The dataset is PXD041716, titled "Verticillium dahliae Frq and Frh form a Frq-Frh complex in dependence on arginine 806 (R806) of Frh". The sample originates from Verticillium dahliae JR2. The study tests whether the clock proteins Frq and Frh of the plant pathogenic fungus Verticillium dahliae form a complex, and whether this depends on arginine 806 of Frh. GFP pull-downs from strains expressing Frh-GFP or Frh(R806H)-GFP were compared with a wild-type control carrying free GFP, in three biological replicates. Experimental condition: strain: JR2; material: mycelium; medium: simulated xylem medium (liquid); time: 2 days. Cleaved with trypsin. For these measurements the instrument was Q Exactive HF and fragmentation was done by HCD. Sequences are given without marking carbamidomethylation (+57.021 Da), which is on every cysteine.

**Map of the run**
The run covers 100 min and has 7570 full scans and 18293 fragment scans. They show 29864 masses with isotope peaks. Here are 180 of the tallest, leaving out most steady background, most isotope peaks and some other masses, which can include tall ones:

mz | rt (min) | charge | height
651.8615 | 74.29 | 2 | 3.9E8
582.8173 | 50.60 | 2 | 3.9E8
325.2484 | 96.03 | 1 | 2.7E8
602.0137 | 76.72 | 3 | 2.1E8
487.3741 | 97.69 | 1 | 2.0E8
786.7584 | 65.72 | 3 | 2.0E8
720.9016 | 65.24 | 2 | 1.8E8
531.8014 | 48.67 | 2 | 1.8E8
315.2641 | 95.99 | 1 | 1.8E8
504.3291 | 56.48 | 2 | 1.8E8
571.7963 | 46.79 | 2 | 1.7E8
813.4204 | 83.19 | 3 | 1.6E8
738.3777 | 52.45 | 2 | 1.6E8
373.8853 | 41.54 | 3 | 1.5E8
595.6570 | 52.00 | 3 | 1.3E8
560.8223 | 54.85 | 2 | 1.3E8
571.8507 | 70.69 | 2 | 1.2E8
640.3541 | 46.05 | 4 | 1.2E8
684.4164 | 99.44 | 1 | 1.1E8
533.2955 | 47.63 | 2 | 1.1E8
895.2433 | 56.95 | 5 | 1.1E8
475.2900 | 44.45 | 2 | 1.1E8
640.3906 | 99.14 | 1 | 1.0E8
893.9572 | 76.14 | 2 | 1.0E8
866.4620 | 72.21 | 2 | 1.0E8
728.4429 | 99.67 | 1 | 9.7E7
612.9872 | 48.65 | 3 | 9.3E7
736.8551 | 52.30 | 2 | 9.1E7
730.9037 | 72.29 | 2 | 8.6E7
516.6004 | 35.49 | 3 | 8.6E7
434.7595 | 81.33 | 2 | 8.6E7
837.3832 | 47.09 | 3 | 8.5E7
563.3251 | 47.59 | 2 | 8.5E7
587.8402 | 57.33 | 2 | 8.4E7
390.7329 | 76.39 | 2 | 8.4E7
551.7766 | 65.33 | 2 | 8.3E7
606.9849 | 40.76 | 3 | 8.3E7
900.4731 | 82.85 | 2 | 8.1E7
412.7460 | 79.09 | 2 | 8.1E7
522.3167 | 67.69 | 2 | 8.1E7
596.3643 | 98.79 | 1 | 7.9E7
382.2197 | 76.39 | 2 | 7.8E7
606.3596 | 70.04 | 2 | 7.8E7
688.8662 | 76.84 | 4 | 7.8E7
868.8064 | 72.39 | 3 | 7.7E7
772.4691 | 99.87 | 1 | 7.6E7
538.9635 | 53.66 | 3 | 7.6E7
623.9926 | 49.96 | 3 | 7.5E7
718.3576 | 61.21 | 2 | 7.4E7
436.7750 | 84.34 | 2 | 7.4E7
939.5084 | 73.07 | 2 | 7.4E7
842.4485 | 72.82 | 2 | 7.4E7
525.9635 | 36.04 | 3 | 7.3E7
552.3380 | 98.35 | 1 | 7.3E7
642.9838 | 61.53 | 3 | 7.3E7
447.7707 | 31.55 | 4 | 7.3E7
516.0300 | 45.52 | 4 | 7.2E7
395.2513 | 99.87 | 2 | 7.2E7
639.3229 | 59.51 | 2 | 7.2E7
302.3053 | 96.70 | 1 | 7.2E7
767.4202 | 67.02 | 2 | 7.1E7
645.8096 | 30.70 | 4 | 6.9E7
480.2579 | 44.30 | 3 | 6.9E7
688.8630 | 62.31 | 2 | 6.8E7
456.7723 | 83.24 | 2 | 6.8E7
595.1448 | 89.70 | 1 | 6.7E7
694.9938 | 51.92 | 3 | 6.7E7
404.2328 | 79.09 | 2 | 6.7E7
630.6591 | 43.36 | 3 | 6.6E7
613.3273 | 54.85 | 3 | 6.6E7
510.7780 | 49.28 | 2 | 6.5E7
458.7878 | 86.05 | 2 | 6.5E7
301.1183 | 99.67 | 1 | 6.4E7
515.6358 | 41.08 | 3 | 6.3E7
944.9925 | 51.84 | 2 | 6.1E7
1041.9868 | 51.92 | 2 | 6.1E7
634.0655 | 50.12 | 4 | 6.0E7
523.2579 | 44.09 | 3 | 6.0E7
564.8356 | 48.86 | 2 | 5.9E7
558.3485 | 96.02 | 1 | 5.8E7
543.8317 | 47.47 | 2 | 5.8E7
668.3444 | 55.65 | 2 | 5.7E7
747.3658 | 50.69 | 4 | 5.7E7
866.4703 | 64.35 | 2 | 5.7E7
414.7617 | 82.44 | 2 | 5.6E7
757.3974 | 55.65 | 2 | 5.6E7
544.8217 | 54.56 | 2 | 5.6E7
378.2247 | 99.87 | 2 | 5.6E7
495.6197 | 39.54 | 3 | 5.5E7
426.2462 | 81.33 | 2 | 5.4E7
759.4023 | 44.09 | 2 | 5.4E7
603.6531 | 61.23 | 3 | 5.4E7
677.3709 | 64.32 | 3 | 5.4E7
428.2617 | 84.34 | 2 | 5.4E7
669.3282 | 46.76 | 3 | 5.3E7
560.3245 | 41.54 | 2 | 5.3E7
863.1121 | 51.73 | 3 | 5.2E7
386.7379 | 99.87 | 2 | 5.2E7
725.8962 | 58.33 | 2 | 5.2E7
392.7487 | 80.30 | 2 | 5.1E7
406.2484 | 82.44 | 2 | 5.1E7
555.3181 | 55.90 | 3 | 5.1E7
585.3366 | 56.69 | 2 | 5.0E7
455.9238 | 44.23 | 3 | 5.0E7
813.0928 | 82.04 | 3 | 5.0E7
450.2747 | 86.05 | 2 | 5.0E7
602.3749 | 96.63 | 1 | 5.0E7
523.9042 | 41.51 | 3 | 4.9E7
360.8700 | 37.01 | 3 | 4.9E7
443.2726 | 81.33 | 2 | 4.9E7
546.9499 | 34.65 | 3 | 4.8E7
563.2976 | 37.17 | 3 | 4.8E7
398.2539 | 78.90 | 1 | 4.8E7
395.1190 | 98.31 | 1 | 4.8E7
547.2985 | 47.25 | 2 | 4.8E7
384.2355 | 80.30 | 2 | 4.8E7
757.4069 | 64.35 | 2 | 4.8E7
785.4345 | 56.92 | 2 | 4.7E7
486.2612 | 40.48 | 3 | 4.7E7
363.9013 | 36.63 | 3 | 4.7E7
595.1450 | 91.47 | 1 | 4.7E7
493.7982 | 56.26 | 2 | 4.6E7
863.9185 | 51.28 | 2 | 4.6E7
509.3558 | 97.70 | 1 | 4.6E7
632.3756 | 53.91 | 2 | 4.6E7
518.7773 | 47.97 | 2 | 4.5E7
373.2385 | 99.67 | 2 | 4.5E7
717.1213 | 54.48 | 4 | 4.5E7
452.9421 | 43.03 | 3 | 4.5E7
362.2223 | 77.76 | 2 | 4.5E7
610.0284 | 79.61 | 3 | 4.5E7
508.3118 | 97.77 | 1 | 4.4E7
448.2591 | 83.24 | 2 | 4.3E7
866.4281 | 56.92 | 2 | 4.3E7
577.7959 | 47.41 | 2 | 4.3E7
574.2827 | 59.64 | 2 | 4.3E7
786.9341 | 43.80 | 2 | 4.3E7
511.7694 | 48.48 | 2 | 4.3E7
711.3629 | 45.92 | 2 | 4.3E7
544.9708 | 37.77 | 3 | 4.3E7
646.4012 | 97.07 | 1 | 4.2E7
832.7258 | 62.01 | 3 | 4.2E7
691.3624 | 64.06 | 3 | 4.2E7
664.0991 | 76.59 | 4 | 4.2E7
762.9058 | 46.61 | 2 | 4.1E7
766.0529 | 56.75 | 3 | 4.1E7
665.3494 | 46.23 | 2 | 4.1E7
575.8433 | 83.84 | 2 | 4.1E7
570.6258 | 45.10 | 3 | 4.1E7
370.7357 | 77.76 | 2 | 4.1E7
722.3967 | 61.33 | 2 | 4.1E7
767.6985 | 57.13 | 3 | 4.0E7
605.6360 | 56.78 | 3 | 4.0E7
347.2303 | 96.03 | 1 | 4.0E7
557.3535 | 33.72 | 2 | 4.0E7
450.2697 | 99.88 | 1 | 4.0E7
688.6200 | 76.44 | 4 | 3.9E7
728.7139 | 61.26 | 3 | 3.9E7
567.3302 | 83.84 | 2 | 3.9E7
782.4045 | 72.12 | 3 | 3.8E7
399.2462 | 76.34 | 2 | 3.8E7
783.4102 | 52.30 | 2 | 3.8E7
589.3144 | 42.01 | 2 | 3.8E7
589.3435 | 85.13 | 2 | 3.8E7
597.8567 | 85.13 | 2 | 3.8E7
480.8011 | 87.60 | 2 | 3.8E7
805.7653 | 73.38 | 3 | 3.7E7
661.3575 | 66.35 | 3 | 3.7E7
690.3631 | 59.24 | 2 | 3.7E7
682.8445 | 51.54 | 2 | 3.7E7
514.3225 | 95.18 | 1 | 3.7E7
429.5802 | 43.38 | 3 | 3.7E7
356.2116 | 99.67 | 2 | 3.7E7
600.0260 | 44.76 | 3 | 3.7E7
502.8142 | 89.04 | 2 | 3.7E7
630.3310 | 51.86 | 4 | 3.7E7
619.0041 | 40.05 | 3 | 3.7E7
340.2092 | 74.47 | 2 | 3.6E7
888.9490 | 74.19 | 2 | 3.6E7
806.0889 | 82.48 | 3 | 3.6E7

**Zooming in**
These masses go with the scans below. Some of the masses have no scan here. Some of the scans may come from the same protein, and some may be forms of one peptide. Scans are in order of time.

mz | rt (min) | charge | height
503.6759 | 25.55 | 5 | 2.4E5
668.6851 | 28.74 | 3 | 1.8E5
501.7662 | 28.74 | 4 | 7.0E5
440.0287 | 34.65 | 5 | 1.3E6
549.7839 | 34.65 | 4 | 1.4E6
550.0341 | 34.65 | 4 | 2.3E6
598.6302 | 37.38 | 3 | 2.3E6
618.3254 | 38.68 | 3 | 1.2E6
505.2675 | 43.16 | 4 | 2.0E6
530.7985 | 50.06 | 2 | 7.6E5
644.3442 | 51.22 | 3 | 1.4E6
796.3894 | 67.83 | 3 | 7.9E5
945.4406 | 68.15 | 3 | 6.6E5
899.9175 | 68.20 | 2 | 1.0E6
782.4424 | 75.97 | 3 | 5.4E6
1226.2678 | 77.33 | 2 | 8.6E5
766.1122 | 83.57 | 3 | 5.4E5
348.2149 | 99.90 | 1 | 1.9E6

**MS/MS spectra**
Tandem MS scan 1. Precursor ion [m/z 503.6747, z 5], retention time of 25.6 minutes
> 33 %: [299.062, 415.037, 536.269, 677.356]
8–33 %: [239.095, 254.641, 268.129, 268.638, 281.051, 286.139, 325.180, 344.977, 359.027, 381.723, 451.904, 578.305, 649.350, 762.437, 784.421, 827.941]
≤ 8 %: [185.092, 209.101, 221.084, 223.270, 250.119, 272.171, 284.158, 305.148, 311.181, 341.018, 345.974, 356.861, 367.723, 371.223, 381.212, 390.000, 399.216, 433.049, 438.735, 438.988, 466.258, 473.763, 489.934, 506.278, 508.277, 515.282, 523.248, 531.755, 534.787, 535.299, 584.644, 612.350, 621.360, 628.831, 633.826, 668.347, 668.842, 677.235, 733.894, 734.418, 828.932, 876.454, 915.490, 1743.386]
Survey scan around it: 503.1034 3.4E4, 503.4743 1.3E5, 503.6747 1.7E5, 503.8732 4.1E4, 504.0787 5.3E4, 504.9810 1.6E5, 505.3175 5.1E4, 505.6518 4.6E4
Assignments: y2+ (272.171); y5+ (612.350); y8++ (466.258); y9++ (534.787); y9+++ (356.861); y10++ (578.305); y11++ (628.831); y12++ (677.356); y12+++ (451.904); y13++ (733.894); y14++ (784.421); y15++ (827.941); y16++ (876.454); y16+++ (584.644); b3+ (399.216); b4+ (536.269); b4++ (268.638); b5+ (649.350); b5++ (325.180); b6+ (762.437); b6++ (381.723); b8++ (473.763); y12-H2O++ (668.347); y12-NH3++ (668.842); b9-H2O++ (515.282); a4+ (508.277); a5+ (621.360); internal-PS (185.092); internal-PST-H2O (268.129); internal-VSP (284.158); internal-PST (286.139)
Putative IDs: {"RNQHLLPSTLPTSHGYVSPRPR at M+1": 0.99}
From: Aminotransferase class V domain-containing protein (BJF96_g8116, A0AA44WD19)

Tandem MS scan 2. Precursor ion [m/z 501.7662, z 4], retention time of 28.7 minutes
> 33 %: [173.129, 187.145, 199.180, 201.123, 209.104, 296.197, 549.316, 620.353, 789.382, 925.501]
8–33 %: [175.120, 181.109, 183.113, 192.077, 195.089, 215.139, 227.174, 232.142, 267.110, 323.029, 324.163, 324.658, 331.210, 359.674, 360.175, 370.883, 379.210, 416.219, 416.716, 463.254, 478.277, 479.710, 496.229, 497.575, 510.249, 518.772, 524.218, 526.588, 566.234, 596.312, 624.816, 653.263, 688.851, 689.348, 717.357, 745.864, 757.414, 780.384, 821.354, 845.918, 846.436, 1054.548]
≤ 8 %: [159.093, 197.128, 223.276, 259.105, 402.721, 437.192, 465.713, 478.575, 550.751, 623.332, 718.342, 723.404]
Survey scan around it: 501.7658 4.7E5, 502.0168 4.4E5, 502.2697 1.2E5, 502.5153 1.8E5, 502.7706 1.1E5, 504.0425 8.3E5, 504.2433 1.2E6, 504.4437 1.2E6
Assignments: y1+ (175.120); y2+ (232.142); y3+ (331.210); y4+ (478.277); y5+ (549.316); y6+ (620.353); y7+ (757.414); y7++ (379.210); y9+ (925.501); y9++ (463.254); y10+ (1054.548); y11++ (596.312); y12++ (624.816); y14++ (688.851); y15++ (717.357); y15+++ (478.575); y16++ (745.864); y16+++ (497.575); y17++ (789.382); y17+++ (526.588); y18++ (845.918); b2+ (201.123); y10-H2O++ (518.772); y17-H2O++ (780.384); b2-H2O+ (183.113); b3-H2O+ (296.197); a2+ (173.129); internal-AH-CO (181.109); internal-TL-CO (187.145); internal-GH (195.089); internal-TL-H2O (197.128); internal-LI-CO (199.180); internal-AH (209.104); internal-TL (215.139); internal-LI (227.174); internal-SGGG (259.105); internal-HE (267.110); y14++ 13C (689.348)
Putative IDs: {"VTLISGGGAGHEPAHAAFVGR": 0.99}
From: Dihydroxyacetone kinase (BJF96_g7375, A0AA44WEJ0)

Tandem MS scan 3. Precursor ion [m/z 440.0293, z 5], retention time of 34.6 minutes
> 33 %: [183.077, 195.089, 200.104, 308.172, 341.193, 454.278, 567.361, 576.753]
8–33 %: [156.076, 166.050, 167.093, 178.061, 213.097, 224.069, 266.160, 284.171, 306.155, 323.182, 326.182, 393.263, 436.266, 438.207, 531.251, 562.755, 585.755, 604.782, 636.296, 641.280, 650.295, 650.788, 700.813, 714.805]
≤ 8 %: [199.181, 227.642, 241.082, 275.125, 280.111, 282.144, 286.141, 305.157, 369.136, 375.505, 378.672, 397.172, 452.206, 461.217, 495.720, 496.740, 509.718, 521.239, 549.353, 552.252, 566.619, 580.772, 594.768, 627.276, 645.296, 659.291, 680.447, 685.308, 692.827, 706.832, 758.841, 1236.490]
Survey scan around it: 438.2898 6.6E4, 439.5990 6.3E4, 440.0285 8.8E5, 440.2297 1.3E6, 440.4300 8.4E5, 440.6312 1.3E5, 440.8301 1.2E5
Assignments: y2+ (284.171); y3+ (341.193); y4+ (454.278); y4++ (227.642); y5+ (567.361); y6+ (680.447); b2+ (200.104); b12++ (685.308); b13++ (758.841); y2-H2O+ (266.160); y3-H2O+ (323.182); y4-H2O+ (436.266); b2-NH3+ (183.077); b4-NH3+ (369.136); internal-GLD (286.141); internal-LGH (308.172)
Putative IDs: {"AQEGLDIHHHACFLLLGHK": 0.90}
From: K Homology domain-containing protein (VDGE_01251, A0A444RRB3)

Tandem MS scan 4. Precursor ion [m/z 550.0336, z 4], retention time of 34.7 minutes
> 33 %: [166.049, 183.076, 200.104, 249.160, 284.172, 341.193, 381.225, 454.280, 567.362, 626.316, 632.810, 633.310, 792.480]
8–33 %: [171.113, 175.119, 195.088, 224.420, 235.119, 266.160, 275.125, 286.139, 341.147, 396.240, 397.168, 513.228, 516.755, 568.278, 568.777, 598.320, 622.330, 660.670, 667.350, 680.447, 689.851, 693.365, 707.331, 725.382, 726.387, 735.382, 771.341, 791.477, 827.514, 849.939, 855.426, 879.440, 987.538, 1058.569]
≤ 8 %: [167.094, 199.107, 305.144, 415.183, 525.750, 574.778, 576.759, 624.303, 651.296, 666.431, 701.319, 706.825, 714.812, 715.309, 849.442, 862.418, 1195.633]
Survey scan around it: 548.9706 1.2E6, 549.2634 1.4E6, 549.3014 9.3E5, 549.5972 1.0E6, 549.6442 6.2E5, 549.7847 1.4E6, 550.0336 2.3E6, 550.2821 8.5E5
Assignments: y2+ (284.172); y3+ (341.193); y4+ (454.280); y5+ (567.362); y6+ (680.447); y7+ (827.514); y8+ (987.538); y9+ (1058.569); y10+ (1195.633); y10++ (598.320); y12++ (735.382); y14++ (849.442); b2+ (200.104); y2-H2O+ (266.160); b2-NH3+ (183.076); internal-GLD (286.139); internal-EGLD (415.183); y14++ 13C (849.939)
Putative IDs: {"AQEGLDIHHHACFLLLGHK at M+1": 0.99}
From: K Homology domain-containing protein (VDGE_01251, A0A444RRB3)

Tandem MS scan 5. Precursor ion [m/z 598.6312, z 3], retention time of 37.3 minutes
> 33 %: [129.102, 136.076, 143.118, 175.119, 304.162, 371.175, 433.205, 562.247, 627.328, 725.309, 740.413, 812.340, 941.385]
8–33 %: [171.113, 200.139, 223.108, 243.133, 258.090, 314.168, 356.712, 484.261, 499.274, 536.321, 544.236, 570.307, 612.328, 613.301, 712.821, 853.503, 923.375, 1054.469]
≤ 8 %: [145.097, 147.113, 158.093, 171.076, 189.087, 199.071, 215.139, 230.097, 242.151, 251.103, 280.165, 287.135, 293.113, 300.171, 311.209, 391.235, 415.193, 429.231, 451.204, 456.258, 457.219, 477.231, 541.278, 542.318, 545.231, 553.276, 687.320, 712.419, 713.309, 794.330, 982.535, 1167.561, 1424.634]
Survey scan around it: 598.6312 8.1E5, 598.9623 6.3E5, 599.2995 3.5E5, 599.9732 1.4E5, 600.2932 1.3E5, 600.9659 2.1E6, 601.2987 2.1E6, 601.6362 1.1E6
Assignments: y1+ (175.119); y2+ (304.162); y3+ (433.205); y4+ (562.247); y5+ (725.309); y6+ (812.340); y7+ (941.385); y8+ (1054.469); y9+ (1167.561); y11+ (1424.634); y11++ (712.821); b2+ (171.113); b3+ (242.151); b6+ (627.328); b6++ (314.168); b7+ (740.413); b8+ (853.503); b9+ (982.535); y1-NH3+ (158.093); y2-NH3+ (287.135); y3-H2O+ (415.193); y4-H2O+ (544.236); y6-H2O+ (794.330); y7-H2O+ (923.375); a2+ (143.118); a7+ (712.419); internal-AK (200.139); internal-LE-CO (215.139); internal-SY-CO (223.108); internal-PC-CO (230.097); internal-LE (243.133); internal-SY (251.103); internal-PC (258.090); internal-YE (293.113); internal-PCL (371.175); internal-PCLL (484.261); internal-KPCL (499.274); internal-PCLLE (613.301); Imm-Y (136.076)
Putative IDs: {"GLAKPCLLESYEEER": 0.99}
From: Phenol 2-monooxygenase (BJF96_g2031, A0AA44WNP4)

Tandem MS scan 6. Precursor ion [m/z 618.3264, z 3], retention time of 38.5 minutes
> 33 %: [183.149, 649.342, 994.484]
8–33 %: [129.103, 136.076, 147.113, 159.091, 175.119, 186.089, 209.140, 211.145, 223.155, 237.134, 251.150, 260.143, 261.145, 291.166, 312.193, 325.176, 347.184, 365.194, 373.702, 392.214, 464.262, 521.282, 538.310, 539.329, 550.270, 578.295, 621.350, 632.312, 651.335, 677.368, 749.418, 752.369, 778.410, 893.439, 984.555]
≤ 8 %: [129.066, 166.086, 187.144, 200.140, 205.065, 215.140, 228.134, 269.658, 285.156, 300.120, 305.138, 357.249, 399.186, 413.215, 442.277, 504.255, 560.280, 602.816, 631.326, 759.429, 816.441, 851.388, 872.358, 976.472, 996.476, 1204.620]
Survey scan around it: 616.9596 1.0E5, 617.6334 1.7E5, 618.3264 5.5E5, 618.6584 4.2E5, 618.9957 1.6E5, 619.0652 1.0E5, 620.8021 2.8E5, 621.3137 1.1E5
Assignments: y1+ (147.113); y3+ (291.166); y4+ (392.214); y5+ (578.295); y6+ (677.368); y7+ (778.410); y8+ (893.439); y9+ (994.484); y11+ (1204.620); y11++ (602.816); b2+ (237.134); b3+ (365.194); b4+ (464.262); b5+ (521.282); b5++ (261.145); b6+ (649.342); b6++ (325.176); b7++ (373.702); y1-H2O+ (129.103); y5-H2O+ (560.280); y9-H2O+ (976.472); b3-H2O+ (347.184); b5-NH3+ (504.255); b6-H2O+ (631.326); b6-NH3+ (632.312); a2+ (209.140); a6+ (621.350); internal-PI-CO (183.149); internal-GQ (186.089); internal-IT-CO (187.144); internal-VQ-CO (200.140); internal-PI (211.145); internal-IT (215.140); internal-VQ (228.134); internal-QVG (285.156); internal-PIT (312.193); internal-QVGQ (413.215); Imm-W (159.091)
Putative IDs: {"HVQVGQPITDTVWTGSK": 0.99}
From: Pre-mRNA-processing factor 19 (BJF96_g7390, A0A2J8CSA2)

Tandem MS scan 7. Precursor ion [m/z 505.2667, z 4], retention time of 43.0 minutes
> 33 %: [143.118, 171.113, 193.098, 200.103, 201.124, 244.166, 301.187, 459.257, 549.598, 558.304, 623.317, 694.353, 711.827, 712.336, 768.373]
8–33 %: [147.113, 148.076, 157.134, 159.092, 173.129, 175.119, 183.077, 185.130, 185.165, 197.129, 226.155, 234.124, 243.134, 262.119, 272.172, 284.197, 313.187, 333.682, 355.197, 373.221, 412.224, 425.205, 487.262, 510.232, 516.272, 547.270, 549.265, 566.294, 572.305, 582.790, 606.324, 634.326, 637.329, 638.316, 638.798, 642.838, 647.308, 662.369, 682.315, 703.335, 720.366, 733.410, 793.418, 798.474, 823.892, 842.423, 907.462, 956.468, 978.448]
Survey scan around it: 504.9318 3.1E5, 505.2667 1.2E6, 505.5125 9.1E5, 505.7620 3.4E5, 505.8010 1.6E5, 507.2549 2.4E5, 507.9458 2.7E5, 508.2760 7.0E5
Assignments: y1+ (175.119); y2+ (272.172); y3+ (373.221); y4+ (487.262); y5+ (558.304); y7+ (842.423); y8+ (956.468); y9++ (547.270); y10++ (582.790); y11++ (647.308); y12++ (711.827); y13++ (768.373); b2+ (171.113); b3+ (284.197); b15+++ (549.265); y11-NH3++ (638.798); y14-NH3++ (823.892); a2+ (143.118); internal-LAQ (313.187); b15+++ 13C (549.598); y12++ 13C (712.336)
Putative IDs: {"GLLAQLEEAHNFHANTPR": 0.90}
From: K Homology domain-containing protein (VDGE_05524, A0A444RT57)

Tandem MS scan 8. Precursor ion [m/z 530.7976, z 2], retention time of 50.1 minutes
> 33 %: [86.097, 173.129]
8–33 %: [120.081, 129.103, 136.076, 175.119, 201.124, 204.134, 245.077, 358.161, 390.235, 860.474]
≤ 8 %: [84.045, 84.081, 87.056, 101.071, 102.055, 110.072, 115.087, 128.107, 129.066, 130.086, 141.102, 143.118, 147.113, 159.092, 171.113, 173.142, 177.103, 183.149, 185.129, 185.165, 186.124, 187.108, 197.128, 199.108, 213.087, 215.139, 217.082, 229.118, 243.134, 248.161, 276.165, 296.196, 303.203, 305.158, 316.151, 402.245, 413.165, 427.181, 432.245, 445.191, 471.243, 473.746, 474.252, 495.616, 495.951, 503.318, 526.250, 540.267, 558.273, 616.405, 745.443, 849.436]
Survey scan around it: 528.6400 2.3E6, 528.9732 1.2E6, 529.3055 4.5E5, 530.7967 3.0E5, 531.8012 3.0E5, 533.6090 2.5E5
Assignments: y1+ (147.113); y2+ (204.134); y3+ (303.203); y4+ (390.235); y5+ (503.318); y6+ (616.405); y7+ (745.443); y8+ (860.474); b2+ (201.124); b3+ (316.151); b4+ (445.191); b5+ (558.273); y1-H2O+ (129.103); y1-NH3+ (130.086); y2-H2O+ (186.124); y2-NH3+ (187.108); b4-H2O+ (427.181); b5-H2O+ (540.267); a2+ (173.129); internal-EL-CO (215.139); internal-DE-CO (217.082); internal-ID (229.118); internal-EL (243.134); internal-DE (245.077); internal-IDE (358.161); internal-IDEL (471.243); Imm-E-H2O (84.045); Imm-K-NH3 (84.081); Imm-L/I (86.097); Imm-E (102.055)
Putative IDs: {"SIDELLSVGK": 0.99}
From: Dihydroxyacetone kinase (BJF96_g7375, A0AA44WEJ0)

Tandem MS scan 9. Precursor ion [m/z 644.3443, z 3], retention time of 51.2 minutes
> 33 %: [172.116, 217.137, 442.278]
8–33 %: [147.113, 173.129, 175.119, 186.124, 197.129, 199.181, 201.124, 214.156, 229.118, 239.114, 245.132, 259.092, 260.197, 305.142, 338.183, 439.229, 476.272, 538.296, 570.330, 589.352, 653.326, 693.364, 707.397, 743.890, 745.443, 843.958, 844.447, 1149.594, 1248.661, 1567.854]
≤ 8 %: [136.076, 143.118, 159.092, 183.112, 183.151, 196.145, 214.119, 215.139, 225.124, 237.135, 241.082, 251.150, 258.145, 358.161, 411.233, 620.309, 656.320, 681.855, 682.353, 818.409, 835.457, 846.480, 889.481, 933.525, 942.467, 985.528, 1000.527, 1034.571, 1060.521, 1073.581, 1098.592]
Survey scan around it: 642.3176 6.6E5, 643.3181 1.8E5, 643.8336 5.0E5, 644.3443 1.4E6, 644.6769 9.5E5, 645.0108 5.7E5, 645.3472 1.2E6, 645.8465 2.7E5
Assignments: y1+ (147.113); y2+ (260.197); y4+ (476.272); y5+ (589.352); y7+ (745.443); y8+ (846.480); y9+ (933.525); y10+ (1034.571); y11+ (1149.594); y12+ (1248.661); y13++ (693.364); y14++ (743.890); y16++ (843.958); b2+ (245.132); y15-H2O+ (1567.854); a2+ (217.137); internal-TV-CO (173.129); internal-TV-H2O (183.112); internal-IT-H2O (197.129); internal-TV (201.124); internal-IT (215.139); internal-HV (237.135); internal-TH (239.114); internal-TGV (258.145); internal-VTH (338.183); internal-TVTH (439.229)
Putative IDs: {"MITVTHVDTSTGVLSELK": 0.99}
From: alanine--glyoxylate transaminase (BJF96_g6233, A0A2J8C0Q0)

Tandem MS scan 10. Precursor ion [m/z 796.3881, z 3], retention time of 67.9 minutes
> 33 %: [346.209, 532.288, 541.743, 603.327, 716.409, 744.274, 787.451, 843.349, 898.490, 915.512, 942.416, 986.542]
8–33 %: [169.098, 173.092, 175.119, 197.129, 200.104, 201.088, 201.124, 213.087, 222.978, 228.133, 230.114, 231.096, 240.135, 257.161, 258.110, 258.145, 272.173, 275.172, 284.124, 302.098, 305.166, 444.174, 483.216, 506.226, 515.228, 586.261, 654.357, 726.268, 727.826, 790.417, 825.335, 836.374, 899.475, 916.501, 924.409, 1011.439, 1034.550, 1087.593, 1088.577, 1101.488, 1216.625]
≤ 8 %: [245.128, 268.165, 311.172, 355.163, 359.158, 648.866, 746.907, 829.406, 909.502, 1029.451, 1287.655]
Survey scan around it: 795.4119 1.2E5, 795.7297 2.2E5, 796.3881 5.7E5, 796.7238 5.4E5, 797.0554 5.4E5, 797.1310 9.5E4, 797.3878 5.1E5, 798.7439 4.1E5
Assignments: y2+ (275.172); y3+ (346.209); y4+ (532.288); y5+ (603.327); y6+ (716.409); y7+ (787.451); y8+ (915.512); y9+ (986.542); y10+ (1087.593); y11+ (1216.625); b3+ (258.110); b5+ (444.174); b9+ (744.274); b10+ (843.349); b11+ (942.416); b12+ (1029.451); y2-H2O+ (257.161); y2-NH3+ (258.145); b9-H2O+ (726.268); b10-H2O+ (825.335); b11-H2O+ (924.409); b12-H2O+ (1011.439); a3+ (230.114); internal-TA (173.092); internal-AQ (200.104); internal-AE (201.088); internal-ET-H2O (213.087); internal-GAV (228.133); internal-ET (231.096); internal-DGE (302.098); internal-SAAE (359.158)
Putative IDs: {"AADGEGDGAVVSAAETAQALAWAQK": 0.99}
From: Aminotransferase class V domain-containing protein (BJF96_g8116, A0AA44WD19)

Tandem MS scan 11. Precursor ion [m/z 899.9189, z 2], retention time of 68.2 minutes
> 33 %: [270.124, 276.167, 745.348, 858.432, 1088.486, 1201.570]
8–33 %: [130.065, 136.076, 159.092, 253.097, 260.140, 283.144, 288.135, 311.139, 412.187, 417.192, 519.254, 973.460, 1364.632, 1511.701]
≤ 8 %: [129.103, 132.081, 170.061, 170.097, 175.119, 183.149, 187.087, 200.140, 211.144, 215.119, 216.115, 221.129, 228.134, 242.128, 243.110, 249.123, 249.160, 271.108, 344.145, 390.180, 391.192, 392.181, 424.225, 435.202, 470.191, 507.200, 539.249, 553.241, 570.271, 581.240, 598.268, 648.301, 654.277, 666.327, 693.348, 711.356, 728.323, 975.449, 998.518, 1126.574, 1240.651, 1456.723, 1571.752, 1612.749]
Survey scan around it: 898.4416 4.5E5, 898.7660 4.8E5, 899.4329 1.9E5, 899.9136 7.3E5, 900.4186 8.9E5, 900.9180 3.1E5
Assignments: y1+ (175.119); y2+ (276.167); y3+ (391.192); y4+ (519.254); y5+ (648.301); y6+ (745.348); y7+ (858.432); y8+ (973.460); y9+ (1088.486); y10+ (1201.570); y11+ (1364.632); y12+ (1511.701); y13+ (1612.749); b2+ (288.135); b3+ (435.202); b4+ (598.268); b5+ (711.356); y6-NH3+ (728.323); b2-H2O+ (270.124); b3-H2O+ (417.192); a2+ (260.140); a4+ (570.271); internal-IP-CO (183.149); internal-IP (211.144); internal-TF-CO (221.129); internal-TF (249.123); internal-FY-CO (283.144); internal-FY (311.139); internal-LDD (344.145); internal-YLD (392.181); internal-TFY (412.187); internal-FYL (424.225); internal-PEQD (470.191); internal-FYLD (539.249); Imm-Y (136.076); Imm-W (159.092)
Putative IDs: {"WTFYLDDIPEQDTR": 0.99}
From: Phenol 2-monooxygenase (BJF96_g2031, A0AA44WNP4)

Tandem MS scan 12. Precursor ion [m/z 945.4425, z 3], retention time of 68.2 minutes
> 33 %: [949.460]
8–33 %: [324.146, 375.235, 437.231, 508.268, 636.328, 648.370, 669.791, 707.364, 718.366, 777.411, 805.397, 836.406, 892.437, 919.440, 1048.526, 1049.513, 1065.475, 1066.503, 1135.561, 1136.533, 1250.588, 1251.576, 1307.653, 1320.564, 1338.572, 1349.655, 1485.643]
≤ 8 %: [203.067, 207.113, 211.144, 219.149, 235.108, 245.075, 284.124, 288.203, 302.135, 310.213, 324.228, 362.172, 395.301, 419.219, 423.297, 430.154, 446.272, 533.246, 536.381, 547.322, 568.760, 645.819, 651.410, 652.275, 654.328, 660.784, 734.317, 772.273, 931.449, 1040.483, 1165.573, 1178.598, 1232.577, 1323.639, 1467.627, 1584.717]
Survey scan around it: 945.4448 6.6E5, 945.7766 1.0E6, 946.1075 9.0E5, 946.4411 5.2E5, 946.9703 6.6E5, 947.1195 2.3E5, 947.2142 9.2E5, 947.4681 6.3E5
Assignments: y2+ (288.203); y3+ (375.235); y4+ (446.272); y5+ (547.322); y6+ (648.370); y7+ (777.411); y8+ (892.437); y9+ (949.460); y10+ (1048.526); y11+ (1135.561); y12+ (1250.588); y13+ (1349.655); b2+ (324.146); b3+ (437.231); b4+ (508.268); b5+ (636.328); b6+ (707.364); b7+ (836.406); b9+ (1065.475); b9++ (533.246); b10++ (568.760); b12+ (1338.572); b12++ (669.791); b13+ (1485.643); b14+ (1584.717); y9-H2O+ (931.449); y12-H2O+ (1232.577); b3-H2O+ (419.219); b12-H2O+ (1320.564); b12-H2O++ (660.784); b13-H2O+ (1467.627); b13-H2O++ (734.317); internal-DS (203.067); internal-SF-CO (207.113); internal-SF (235.108); internal-DE (245.075); internal-VDS-H2O (284.124); internal-VDS (302.135); internal-FVD (362.172); internal-AEND (430.154)
Putative IDs: {"HWIAQAENDADSFVDSVGDETTASLR": 0.90}
From: K Homology domain-containing protein (VDGE_01251, A0A444RRB3)

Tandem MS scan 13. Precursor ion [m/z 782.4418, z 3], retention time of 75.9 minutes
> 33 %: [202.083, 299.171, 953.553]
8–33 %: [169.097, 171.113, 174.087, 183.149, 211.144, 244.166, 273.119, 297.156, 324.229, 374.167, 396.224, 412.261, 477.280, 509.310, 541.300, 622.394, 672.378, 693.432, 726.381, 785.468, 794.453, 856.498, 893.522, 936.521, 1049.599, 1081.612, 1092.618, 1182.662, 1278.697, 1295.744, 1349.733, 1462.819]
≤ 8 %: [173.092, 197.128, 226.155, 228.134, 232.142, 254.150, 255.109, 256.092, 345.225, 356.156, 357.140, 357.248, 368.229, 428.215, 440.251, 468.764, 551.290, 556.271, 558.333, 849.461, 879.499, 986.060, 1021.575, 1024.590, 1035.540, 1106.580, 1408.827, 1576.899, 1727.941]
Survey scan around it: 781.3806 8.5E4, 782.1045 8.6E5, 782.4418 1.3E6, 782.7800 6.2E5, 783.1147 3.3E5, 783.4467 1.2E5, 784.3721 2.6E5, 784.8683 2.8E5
Assignments: y2+ (232.142); b9+ (953.553); b9++ (477.280); b10+ (1024.590); b9-NH3+ (936.521); b9-NH3++ (468.764)
Putative IDs: {"VLGGEERIVAYLWQLAKEGGR at M+1": 0.35}
From: Aminotransferase class V domain-containing protein (BJF96_g8116, A0AA44WD19), if the peptide is right

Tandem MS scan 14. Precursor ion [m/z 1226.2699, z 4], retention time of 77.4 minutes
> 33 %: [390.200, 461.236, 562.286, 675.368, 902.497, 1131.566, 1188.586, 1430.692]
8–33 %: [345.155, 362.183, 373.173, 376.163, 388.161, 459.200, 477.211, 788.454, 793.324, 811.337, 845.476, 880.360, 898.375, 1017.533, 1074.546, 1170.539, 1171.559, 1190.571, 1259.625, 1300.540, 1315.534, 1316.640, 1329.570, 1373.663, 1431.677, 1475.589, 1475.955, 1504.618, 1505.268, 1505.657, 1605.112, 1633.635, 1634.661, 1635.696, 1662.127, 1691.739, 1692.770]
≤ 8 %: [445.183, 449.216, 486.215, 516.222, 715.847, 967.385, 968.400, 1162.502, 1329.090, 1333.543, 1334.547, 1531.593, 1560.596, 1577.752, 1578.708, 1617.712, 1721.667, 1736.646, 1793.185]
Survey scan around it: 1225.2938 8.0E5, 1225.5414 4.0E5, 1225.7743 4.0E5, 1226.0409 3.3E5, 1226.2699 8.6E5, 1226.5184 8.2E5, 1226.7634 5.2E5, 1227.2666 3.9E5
Assignments: -
Putative IDs: no confident match

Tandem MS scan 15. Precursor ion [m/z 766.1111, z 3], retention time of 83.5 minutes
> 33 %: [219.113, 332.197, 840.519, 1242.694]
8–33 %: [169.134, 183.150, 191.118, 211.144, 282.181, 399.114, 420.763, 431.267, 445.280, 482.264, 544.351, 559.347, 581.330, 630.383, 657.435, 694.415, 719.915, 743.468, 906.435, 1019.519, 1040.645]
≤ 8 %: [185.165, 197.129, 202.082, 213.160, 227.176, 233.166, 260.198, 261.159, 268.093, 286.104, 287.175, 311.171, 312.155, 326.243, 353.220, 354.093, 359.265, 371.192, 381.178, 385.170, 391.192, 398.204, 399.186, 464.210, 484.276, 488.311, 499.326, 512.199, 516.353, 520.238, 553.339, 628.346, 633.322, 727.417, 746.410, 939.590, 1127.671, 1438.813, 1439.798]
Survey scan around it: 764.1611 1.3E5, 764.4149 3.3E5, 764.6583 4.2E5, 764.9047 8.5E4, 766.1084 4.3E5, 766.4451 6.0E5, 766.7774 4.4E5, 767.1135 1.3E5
Assignments: y2+ (260.198); y3+ (359.265); y4+ (488.311); y5+ (559.347); y6+ (630.383); y7+ (743.468); y8+ (840.519); y8++ (420.763); y9+ (939.590); y10+ (1040.645); y11+ (1127.671); y12+ (1242.694); y14+ (1438.813); y14++ (719.915); b2+ (219.113); b3+ (332.197); b4+ (445.280); b5+ (544.351); b6+ (657.435); a2+ (191.118); a5+ (516.353); internal-PV-CO (169.134); internal-PI-CO (183.150); internal-LV-CO (185.165); internal-PV (197.129); internal-SN (202.082); internal-PI (211.144); internal-LV (213.160); internal-IL (227.176); internal-FI-CO (233.166); internal-FI (261.159); internal-PIA (282.181); internal-NPV (311.171); internal-PVN(deam) (312.155); internal-ILV (326.243); internal-PIAA (353.220); internal-AAEV (371.192); internal-SNPV (398.204); internal-PVN(deam)S (399.186); internal-PIAAE (482.264); internal-PIAAEV (581.330)
Putative IDs: {"AFILVISNPVN(deam)STVPIAAEVLK": 0.99}
From: Malate dehydrogenase (VDGE_06317, A0A444RRG8)

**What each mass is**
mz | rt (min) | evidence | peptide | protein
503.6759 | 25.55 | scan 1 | RNQHLLPSTLPTSHGYVSPRPR at M+1 | Aminotransferase class V domain-containing protein (A0AA44WD19)
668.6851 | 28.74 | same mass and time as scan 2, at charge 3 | VTLISGGGAGHEPAHAAFVGR | Dihydroxyacetone kinase (A0AA44WEJ0)
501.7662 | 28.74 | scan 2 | VTLISGGGAGHEPAHAAFVGR | Dihydroxyacetone kinase (A0AA44WEJ0)
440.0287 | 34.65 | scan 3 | AQEGLDIHHHACFLLLGHK | K Homology domain-containing protein (A0A444RRB3)
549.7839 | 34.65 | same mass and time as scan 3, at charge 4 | AQEGLDIHHHACFLLLGHK | K Homology domain-containing protein (A0A444RRB3)
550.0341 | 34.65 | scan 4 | AQEGLDIHHHACFLLLGHK at M+1 | K Homology domain-containing protein (A0A444RRB3)
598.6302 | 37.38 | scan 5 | GLAKPCLLESYEEER | Phenol 2-monooxygenase (A0AA44WNP4)
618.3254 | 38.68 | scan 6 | HVQVGQPITDTVWTGSK | Pre-mRNA-processing factor 19 (A0A2J8CSA2)
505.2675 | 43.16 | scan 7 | GLLAQLEEAHNFHANTPR | K Homology domain-containing protein (A0A444RT57)
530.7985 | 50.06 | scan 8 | SIDELLSVGK | Dihydroxyacetone kinase (A0AA44WEJ0)
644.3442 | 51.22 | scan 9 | MITVTHVDTSTGVLSELK | alanine--glyoxylate transaminase (A0A2J8C0Q0)
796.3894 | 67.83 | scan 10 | AADGEGDGAVVSAAETAQALAWAQK | Aminotransferase class V domain-containing protein (A0AA44WD19)
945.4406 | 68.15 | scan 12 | HWIAQAENDADSFVDSVGDETTASLR | K Homology domain-containing protein (A0A444RRB3)
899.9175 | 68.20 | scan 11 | WTFYLDDIPEQDTR | Phenol 2-monooxygenase (A0AA44WNP4)
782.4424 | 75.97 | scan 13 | VLGGEERIVAYLWQLAKEGGR at M+1 (only a guess) | Aminotransferase class V domain-containing protein (A0AA44WD19), if the peptide is right
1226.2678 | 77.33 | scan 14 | not assigned | -
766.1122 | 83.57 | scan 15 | AFILVISNPVN(deam)STVPIAAEVLK | Malate dehydrogenase (A0A444RRG8)
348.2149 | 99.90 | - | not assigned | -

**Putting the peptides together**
- Scans 1 and 10: 2 peptides of Aminotransferase class V domain-containing protein (BJF96_g8116, A0AA44WD19). These scans cover residues 276-297 and 393-417 of its 471 residues. Scan 13 may belong here too.
- Scans 2 and 8: 2 peptides of Dihydroxyacetone kinase (BJF96_g7375, A0AA44WEJ0). These scans cover residues 48-68 and 173-182 of its 582 residues.
- Scans 3, 4 and 12: 2 peptides of K Homology domain-containing protein (VDGE_01251, A0A444RRB3). These scans cover residues 57-82 and 113-131 of its 990 residues.
- Scans 5 and 11: 2 peptides of Phenol 2-monooxygenase (BJF96_g2031, A0AA44WNP4). These scans cover residues 377-391 and 579-592 of its 675 residues.